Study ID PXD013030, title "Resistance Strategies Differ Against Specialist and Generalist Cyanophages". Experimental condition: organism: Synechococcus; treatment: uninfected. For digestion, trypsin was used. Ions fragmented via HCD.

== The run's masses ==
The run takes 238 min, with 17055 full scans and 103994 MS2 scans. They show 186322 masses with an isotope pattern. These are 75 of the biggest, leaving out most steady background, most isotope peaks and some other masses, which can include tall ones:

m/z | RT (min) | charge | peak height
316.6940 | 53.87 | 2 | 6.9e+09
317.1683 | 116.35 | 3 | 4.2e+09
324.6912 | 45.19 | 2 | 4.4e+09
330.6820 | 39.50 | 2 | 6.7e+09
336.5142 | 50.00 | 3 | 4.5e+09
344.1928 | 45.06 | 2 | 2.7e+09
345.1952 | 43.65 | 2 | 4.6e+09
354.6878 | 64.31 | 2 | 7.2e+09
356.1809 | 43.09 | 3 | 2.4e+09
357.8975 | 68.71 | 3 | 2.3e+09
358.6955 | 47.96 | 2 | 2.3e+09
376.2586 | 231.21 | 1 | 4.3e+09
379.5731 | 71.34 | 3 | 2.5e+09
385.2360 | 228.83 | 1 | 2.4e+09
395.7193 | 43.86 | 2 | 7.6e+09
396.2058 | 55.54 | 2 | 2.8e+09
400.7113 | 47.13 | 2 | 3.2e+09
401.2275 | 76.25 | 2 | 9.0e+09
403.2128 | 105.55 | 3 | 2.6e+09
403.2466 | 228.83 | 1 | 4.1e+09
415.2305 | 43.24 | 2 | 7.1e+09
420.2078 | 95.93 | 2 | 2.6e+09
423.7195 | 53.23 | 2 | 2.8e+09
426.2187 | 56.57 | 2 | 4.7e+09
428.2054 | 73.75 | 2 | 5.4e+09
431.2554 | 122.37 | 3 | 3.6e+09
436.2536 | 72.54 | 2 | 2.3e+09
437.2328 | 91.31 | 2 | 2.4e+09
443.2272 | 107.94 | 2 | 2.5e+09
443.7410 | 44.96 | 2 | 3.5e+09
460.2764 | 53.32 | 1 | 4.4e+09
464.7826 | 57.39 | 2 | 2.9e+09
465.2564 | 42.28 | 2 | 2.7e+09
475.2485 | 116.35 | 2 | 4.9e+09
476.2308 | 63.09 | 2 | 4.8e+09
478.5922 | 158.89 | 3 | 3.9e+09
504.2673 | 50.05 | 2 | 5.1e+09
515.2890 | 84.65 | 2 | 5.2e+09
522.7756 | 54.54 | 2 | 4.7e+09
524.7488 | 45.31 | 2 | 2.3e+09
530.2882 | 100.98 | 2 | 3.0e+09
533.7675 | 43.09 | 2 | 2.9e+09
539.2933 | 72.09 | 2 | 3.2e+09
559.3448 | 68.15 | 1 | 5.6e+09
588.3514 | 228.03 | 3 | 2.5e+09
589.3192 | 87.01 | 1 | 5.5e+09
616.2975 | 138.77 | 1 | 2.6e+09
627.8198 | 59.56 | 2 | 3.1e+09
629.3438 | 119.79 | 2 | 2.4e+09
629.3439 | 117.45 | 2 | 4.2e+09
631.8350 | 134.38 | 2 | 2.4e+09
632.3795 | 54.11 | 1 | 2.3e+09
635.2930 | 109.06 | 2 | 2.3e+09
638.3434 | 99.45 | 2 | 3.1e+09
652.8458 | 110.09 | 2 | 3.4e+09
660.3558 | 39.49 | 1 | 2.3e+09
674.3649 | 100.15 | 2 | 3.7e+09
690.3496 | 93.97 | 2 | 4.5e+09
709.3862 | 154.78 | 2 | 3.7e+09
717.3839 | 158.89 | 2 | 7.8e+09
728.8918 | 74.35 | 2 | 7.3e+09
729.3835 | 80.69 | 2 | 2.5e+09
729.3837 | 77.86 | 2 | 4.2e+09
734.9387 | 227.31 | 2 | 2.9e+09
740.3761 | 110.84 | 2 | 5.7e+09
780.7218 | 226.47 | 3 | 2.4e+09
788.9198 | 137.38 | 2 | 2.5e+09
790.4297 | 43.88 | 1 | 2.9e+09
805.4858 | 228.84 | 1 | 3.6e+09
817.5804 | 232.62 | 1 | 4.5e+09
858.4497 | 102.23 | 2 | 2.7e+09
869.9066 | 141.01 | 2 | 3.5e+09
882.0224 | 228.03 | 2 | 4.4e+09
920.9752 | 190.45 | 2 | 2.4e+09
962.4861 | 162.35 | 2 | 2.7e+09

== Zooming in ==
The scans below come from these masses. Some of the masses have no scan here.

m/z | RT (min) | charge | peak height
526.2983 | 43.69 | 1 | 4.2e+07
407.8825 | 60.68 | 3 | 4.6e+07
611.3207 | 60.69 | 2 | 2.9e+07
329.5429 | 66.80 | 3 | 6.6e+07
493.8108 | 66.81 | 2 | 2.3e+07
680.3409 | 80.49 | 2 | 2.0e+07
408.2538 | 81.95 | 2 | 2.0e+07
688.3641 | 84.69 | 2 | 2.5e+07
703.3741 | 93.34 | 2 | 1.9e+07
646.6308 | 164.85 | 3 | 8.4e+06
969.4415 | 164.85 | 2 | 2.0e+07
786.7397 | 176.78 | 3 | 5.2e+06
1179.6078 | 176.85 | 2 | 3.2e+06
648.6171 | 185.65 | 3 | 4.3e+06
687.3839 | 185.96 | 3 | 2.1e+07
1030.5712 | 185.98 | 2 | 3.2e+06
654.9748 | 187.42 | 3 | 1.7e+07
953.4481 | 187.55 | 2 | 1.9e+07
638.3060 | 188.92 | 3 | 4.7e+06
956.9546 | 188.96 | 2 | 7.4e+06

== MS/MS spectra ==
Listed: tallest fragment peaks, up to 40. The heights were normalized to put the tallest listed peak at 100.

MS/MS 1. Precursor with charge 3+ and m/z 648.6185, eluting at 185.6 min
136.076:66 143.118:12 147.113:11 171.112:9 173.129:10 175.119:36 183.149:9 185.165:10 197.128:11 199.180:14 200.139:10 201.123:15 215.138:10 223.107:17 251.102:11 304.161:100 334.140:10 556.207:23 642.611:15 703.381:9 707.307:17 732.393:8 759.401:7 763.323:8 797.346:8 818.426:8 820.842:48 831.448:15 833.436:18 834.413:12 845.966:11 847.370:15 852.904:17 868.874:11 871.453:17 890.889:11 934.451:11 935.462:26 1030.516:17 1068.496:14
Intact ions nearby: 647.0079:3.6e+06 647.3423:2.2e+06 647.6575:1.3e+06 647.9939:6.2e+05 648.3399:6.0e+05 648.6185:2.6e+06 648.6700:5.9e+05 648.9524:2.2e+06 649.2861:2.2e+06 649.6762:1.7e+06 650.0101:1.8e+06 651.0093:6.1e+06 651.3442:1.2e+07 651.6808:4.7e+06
Ions assigned:
- 136.076: immonium Y
- 173.129: internal SI-CO
- 175.119: y1
- 201.123: internal SI
- 223.107: a2
- 251.102: b2
- 304.161: y2
- 334.140: b3-H2O
- 642.611: parent-H2O+++
- 732.393: y6
- 833.436: y7
- 847.370: y15++
- 890.889: y16++
Best candidate: YSTYAMLAGDTSILDER and a calcium ion in place of two protons (+37.947 Da), position not fixed by the fragments (40%) / something else (60%)

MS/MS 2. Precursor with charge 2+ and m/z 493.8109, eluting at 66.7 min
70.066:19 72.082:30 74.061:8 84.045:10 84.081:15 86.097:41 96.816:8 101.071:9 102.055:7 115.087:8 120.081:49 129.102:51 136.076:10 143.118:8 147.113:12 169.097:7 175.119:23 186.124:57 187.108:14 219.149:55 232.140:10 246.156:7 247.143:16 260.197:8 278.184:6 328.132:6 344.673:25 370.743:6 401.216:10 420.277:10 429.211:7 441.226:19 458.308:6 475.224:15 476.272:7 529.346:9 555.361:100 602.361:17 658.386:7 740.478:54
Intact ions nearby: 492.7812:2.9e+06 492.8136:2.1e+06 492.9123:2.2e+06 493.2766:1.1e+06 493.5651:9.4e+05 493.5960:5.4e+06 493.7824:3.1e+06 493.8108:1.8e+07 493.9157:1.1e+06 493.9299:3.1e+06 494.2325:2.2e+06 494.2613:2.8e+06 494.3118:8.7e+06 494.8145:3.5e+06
Ions assigned:
- 70.066: immonium P
- 72.082: immonium V
- 84.081: immonium K-NH3
- 86.097: immonium L/I
- 120.081: immonium F
- 175.119: y1
- 186.124: internal GK
- 219.149: a2
- 246.156: y2
- 247.143: b2
- 278.184: y5++
- 370.743: y7++
- 420.277: y8++
- 458.308: y4
- 555.361: y5
- 740.478: y7
Best candidate: FVGKPLVAR (99%)

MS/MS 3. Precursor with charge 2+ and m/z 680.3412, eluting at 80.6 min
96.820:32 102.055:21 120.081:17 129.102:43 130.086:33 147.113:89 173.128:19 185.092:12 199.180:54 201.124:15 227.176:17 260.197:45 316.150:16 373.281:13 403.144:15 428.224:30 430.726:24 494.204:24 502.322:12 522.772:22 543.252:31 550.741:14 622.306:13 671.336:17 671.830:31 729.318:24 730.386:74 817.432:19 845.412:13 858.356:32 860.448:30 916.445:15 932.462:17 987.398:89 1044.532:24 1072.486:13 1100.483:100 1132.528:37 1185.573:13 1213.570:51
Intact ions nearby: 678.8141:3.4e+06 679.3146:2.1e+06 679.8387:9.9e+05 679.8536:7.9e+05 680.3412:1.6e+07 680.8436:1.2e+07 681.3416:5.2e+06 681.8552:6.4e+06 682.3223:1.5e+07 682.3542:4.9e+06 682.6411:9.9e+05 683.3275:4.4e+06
Ions assigned:
- 102.055: immonium E
- 129.102: y1-H2O
- 130.086: y1-NH3
- 147.113: y1
- 199.180: internal LI-CO
- 227.176: internal LI
- 260.197: y2
- 373.281: y3
- 428.224: b4
- 494.204: b9++
- 502.322: y4
- 543.252: b5
- 550.741: b10++
- 671.336: parent-H2O++
- 671.830: parent-NH3++
- 729.318: b7
- 817.432: y7
- 858.356: b8
- 932.462: y8
- 987.398: b9
- 1072.486: a10
- 1100.483: b10
- 1185.573: y11-H2O
- 1213.570: b11
Best candidate: RVGDDGEEELIK (99%)

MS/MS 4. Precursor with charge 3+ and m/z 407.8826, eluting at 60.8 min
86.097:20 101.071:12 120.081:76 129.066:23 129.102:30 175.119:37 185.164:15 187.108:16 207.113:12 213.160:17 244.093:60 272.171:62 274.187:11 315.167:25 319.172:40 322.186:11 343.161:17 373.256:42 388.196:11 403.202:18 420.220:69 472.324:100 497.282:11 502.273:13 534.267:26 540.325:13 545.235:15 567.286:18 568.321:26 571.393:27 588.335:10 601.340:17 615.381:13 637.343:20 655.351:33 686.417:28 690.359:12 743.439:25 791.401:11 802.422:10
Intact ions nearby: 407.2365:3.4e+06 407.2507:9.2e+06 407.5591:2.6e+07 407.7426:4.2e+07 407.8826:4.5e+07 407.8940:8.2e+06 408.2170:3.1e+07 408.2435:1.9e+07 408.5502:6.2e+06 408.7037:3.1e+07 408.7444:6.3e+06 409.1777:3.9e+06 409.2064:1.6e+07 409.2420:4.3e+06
Ions assigned:
- 120.081: immonium F
- 129.102: a2
- 175.119: y1
- 319.172: y3
- 343.161: internal PSAS
- 420.220: y4
- 497.282: b5
- 540.325: a6
- 567.286: y5
- 568.321: b6
- 637.343: b7-H2O
- 655.351: b7
- 802.422: b8
Best candidate: GVRPSASFTSGR (99%)

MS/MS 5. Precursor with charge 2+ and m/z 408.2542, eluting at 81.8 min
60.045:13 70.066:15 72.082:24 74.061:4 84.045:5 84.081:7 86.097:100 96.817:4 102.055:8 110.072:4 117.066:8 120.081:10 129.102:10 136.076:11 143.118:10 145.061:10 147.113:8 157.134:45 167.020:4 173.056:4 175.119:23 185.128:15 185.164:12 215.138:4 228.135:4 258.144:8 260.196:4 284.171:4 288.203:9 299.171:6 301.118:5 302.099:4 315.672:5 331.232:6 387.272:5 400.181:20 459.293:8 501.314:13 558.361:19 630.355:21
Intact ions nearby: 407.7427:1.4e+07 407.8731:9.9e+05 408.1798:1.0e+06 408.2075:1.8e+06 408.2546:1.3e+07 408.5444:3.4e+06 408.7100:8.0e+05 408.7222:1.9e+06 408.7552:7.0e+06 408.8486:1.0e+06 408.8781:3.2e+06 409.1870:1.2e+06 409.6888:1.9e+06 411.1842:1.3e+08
Ions assigned:
- 60.045: a1
- 72.082: immonium V
- 84.045: immonium Q-NH3
- 84.081: immonium K-NH3
- 86.097: immonium L/I
- 117.066: a2
- 129.102: y1-H2O
- 145.061: b2
- 147.113: y1
- 157.134: internal AL-CO
- 185.128: internal AL
- 228.135: internal VQ
- 258.144: b3
- 260.196: y2
- 299.171: internal VQA
- 331.232: y3
- 459.293: y4
- 558.361: y5
Best candidate: SGLVQALK (99%)

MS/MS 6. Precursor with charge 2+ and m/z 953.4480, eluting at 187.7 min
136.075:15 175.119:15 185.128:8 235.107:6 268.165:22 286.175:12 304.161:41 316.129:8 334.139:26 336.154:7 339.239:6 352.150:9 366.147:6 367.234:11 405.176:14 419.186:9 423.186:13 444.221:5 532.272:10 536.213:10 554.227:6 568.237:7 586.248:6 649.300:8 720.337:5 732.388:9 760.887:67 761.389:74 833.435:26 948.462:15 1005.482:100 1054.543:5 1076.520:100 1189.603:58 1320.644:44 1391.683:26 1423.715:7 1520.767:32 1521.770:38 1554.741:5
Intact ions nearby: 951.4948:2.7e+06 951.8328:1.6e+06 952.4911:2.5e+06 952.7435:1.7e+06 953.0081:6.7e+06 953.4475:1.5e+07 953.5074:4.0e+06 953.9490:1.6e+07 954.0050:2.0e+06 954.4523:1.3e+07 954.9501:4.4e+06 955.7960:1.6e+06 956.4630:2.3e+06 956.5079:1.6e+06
Ions assigned:
- 136.075: immonium Y
- 175.119: y1
- 185.128: internal LA
- 235.107: internal YA
- 304.161: y2
- 334.139: b3-H2O
- 336.154: internal TYA
- 352.150: b3
- 366.147: internal YAM
- 419.186: y3
- 423.186: internal STYA
- 532.272: y4
- 568.237: b5-H2O
- 586.248: b5
- 732.388: y6
- 833.435: y7
- 948.462: y8
- 1005.482: y9
- 1076.520: y10
- 1189.603: y11
- 1320.644: y12
- 1391.683: y13
- 1554.741: y14
Best candidate: YSTYAMLAGDTSILDER (99%)

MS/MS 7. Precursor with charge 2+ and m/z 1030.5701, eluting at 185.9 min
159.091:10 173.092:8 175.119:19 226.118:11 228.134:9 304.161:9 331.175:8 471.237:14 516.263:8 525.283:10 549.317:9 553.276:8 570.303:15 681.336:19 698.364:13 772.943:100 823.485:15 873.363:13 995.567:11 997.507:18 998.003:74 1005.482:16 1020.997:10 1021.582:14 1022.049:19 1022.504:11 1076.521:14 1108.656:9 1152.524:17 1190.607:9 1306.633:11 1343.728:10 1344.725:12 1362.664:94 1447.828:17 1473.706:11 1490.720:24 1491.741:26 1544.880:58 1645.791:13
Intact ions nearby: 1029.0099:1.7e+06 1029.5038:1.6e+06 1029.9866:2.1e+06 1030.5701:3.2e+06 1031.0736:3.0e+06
Ions assigned:
- 173.092: b2
- 175.119: y1
- 516.263: b5
- 772.943: y14++
- 995.567: y9
- 1022.049: parent-NH3++
- 1108.656: y10
- 1447.828: y13
- 1544.880: y14
Best candidate: TALETPPLEIHTLGAEVLR (90%)
Apparently also in the isolation window: LGWNVQPISSNEADLGGFR (2+), giving b4 471.237, y5 549.317, b5 570.303, b6 698.364, y11 1152.524, y13 1362.664, y14 1490.720

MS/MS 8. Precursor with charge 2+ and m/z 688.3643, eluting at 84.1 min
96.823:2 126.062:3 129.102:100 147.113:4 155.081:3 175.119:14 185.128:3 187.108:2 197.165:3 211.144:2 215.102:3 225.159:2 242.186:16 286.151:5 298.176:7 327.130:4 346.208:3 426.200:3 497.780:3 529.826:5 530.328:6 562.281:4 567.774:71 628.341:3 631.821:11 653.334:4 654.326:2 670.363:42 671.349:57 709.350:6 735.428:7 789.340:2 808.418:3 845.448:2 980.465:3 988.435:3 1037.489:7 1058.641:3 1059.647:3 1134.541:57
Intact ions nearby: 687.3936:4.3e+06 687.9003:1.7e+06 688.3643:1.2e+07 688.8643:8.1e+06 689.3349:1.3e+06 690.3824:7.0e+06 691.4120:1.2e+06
Ions assigned:
- 129.102: y1-H2O
- 147.113: y1
- 225.159: b2-NH3
- 242.186: b2
- 327.130: internal PGGD
- 346.208: y3
- 426.200: internal PGGDV
- 562.281: y5
- 567.774: y11++
- 631.821: y12++
- 709.350: y6
- 808.418: y7
- 980.465: y9
- 1037.489: y10
- 1134.541: y11
Best candidate: IKPGGDVFSEAQK (99%)

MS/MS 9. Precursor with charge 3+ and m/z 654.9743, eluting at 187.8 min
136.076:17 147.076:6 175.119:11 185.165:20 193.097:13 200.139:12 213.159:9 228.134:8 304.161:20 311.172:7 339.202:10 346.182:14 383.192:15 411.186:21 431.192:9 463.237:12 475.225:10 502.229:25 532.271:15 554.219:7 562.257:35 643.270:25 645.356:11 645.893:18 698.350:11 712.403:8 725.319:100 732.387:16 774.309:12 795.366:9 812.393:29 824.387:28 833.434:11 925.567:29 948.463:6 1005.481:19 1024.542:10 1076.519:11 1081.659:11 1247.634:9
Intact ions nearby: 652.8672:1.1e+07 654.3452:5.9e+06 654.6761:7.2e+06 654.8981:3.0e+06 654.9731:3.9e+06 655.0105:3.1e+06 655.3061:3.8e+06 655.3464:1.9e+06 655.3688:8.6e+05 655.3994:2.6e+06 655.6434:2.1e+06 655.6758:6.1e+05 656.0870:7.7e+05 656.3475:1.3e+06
Compared with scan 6, the neutral mass is about 57.02 Da heavier. The peaks in common include that scan's y1, y2, y4, y6, y7, y8, y9 and y10. Moved by the same mass: that scan's b5 to 643.270.
Ions assigned:
- 136.076: immonium Y
- 175.119: y1
- 193.097: a1
- 304.161: y2
- 532.271: y4
- 554.219: b4-H2O
- 643.270: b5
- 645.356: y5
- 732.387: y6
- 774.309: b6
- 833.434: y7
- 948.463: y8
- 1005.481: y9
- 1076.519: y10
Best candidate: (cam)-YSTYAMLAGDTSILDER (70%) / something else (30%)

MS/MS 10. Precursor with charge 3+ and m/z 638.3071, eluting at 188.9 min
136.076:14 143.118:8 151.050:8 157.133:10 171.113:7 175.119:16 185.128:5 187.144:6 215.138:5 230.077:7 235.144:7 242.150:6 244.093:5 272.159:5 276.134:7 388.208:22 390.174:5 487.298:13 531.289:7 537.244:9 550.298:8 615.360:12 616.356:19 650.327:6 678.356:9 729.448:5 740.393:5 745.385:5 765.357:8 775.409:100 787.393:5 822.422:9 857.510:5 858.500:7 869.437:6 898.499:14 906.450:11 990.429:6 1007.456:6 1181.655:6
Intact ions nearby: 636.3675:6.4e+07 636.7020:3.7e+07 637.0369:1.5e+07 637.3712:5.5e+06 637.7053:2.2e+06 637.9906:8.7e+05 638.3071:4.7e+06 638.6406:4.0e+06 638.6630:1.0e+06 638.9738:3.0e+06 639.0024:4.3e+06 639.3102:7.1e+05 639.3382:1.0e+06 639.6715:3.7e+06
Ions assigned:
- 175.119: y1
- 230.077: internal DN
- 276.134: b2
- 388.208: y6++
- 390.174: b3
- 537.244: b4
- 550.298: y4
- 650.327: b5
- 678.356: y5
- 765.357: b6
- 775.409: y6
- 906.450: y7
- 990.429: b8-NH3
- 1007.456: b8
Best candidate: FQNFLDNQMPQEVFR (99%)

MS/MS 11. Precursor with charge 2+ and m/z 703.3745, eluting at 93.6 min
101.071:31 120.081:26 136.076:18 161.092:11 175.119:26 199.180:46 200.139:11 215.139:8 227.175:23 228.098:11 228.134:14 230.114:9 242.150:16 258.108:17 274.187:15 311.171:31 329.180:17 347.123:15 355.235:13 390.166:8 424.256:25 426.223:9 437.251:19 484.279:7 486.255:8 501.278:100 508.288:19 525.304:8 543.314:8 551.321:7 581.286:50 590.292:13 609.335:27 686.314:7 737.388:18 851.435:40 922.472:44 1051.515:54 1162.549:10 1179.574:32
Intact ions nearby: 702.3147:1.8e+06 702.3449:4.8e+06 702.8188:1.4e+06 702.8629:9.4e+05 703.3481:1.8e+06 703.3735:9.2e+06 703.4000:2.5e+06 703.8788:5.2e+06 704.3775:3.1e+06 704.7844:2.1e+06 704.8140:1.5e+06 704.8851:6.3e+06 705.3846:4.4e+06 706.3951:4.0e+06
Ions assigned:
- 101.071: immonium Q
- 136.076: immonium Y
- 175.119: y1
- 199.180: a2
- 227.175: b2
- 230.114: internal QT
- 242.150: internal LQ
- 258.108: internal QE
- 274.187: y2
- 355.235: b3
- 426.223: y7++
- 437.251: y3
- 484.279: b4
- 508.288: y4
- 581.286: y10-H2O++
- 590.292: y10++
- 609.335: y5
- 737.388: y6
- 851.435: y7
- 922.472: y8
- 1051.515: y9
- 1162.549: y10-NH3
- 1179.574: y10
Best candidate: LLQEANQTAYVR (99%)

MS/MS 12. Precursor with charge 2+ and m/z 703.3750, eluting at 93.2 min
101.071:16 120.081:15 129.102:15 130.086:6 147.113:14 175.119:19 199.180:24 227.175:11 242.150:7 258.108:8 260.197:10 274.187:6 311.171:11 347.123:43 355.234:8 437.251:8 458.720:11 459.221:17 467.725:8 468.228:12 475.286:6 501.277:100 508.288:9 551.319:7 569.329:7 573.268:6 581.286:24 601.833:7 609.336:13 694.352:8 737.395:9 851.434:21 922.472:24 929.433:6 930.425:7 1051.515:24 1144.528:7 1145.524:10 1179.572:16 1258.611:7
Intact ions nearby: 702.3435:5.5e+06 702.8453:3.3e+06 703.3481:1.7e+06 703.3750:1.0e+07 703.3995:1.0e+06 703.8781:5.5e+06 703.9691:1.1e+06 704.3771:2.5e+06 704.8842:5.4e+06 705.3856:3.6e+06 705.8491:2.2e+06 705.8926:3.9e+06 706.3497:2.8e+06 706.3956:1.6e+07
Same precursor as scan 11 and at about the same time. The peaks in common include scan 11's y3, y4, y5, y6, y7, y8, y9 and y10.
Ions assigned:
- 101.071: immonium Q
- 175.119: y1
- 199.180: a2
- 227.175: b2
- 274.187: y2
- 355.234: b3
- 437.251: y3
- 508.288: y4
- 581.286: y10-H2O++
- 609.336: y5
- 737.395: y6
- 851.434: y7
- 922.472: y8
- 1051.515: y9
- 1179.572: y10
Best candidate: LLQEANQTAYVR (99%)

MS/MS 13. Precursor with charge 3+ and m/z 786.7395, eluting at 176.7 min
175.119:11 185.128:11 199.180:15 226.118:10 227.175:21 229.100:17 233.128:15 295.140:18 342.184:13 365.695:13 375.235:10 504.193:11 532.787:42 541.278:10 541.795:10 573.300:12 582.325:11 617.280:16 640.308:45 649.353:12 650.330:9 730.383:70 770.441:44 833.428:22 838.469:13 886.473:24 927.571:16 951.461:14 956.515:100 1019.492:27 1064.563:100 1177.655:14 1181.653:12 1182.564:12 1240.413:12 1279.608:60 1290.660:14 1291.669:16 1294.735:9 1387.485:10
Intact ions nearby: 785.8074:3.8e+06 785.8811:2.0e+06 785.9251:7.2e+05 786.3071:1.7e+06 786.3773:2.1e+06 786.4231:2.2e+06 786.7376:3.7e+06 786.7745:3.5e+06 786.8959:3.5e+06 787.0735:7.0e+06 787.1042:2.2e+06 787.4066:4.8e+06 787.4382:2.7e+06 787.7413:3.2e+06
Ions assigned:
- 175.119: y1
- 199.180: a2
- 227.175: b2
- 375.235: y3
- 640.308: y11++
- 833.428: y7
- 838.469: b8
- 1019.492: y9
- 1182.564: y10
- 1279.608: y11
Best candidate: ILVVSNPDVAAPYGEGC(cam)LQSLR (90%)
Apparently also in the isolation window: KLTQAEVPQSVLPDTVFTASVK (3+), giving b7 770.441, y10 1064.563, b11 1181.653, b12 1294.735

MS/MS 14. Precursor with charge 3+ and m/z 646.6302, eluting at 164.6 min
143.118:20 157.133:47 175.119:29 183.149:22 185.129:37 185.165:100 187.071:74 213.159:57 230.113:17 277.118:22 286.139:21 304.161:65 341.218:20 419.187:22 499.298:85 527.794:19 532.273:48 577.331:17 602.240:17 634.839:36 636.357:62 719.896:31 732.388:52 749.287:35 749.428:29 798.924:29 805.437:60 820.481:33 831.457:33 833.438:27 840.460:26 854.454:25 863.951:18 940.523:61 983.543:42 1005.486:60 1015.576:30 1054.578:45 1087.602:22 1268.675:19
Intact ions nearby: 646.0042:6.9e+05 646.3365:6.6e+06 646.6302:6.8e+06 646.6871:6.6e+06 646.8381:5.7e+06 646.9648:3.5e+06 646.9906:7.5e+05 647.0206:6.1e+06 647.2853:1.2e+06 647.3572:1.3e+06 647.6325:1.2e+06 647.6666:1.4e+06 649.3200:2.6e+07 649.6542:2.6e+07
Against scan 6, this peptide measures about 31.99 Da heavier. Recurring here: that scan's y1, y2, y3, y4, y6, y7 and y9.
Ions assigned:
- 175.119: y1
- 304.161: y2
- 419.187: y3
- 532.273: y4
- 732.388: y6
- 749.287: b6
- 833.438: y7
- 1005.486: y9
Best candidate: YSTYAM(diox)LAGDTSILDER (85%) / something else (15%)

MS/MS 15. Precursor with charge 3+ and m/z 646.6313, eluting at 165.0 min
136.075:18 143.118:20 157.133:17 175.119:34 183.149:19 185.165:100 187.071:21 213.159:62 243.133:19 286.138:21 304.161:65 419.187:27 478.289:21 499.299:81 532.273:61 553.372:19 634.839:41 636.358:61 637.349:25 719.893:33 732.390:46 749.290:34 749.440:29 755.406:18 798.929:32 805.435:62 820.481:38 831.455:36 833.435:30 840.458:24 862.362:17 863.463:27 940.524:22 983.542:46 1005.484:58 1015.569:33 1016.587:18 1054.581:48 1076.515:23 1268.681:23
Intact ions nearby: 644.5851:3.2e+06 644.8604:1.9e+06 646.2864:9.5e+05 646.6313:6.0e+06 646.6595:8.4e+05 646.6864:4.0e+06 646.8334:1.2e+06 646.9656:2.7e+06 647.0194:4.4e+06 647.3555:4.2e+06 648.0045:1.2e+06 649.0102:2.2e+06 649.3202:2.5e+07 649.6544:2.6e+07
The same precursor as scan 14 and at about the same time. Recurring here: scan 14's y1, y2, y3, y4, y6, y7 and y9.
Ions assigned:
- 136.075: immonium Y
- 175.119: y1
- 304.161: y2
- 419.187: y3
- 532.273: y4
- 732.390: y6
- 833.435: y7
- 862.362: b7
- 1005.484: y9
- 1076.515: y10
Best candidate: YSTYAM(diox)LAGDTSILDER (85%) / something else (15%)

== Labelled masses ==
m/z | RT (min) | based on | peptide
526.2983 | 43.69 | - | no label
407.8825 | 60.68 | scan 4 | GVRPSASFTSGR
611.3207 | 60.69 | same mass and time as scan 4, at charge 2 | GVRPSASFTSGR
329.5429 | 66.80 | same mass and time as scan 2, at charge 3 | FVGKPLVAR
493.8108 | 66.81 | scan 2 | FVGKPLVAR
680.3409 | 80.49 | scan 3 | RVGDDGEEELIK
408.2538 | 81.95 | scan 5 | SGLVQALK
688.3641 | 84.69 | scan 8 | IKPGGDVFSEAQK
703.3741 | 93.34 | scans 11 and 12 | LLQEANQTAYVR
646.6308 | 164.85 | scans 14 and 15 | YSTYAM(diox)LAGDTSILDER
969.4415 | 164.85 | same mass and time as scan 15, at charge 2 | YSTYAM(diox)LAGDTSILDER
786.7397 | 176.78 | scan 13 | ILVVSNPDVAAPYGEGC(cam)LQSLR
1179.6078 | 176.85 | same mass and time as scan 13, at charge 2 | ILVVSNPDVAAPYGEGC(cam)LQSLR
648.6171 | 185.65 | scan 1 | YSTYAMLAGDTSILDER, carrying a calcium ion in place of two protons (+37.947 Da) at an undetermined site (only a guess)
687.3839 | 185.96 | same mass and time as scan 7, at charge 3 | TALETPPLEIHTLGAEVLR
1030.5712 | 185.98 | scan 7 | TALETPPLEIHTLGAEVLR
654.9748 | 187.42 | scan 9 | (cam)-YSTYAMLAGDTSILDER (uncertain)
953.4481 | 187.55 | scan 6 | YSTYAMLAGDTSILDER
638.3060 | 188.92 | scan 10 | FQNFLDNQMPQEVFR
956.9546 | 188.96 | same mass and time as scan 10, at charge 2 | FQNFLDNQMPQEVFR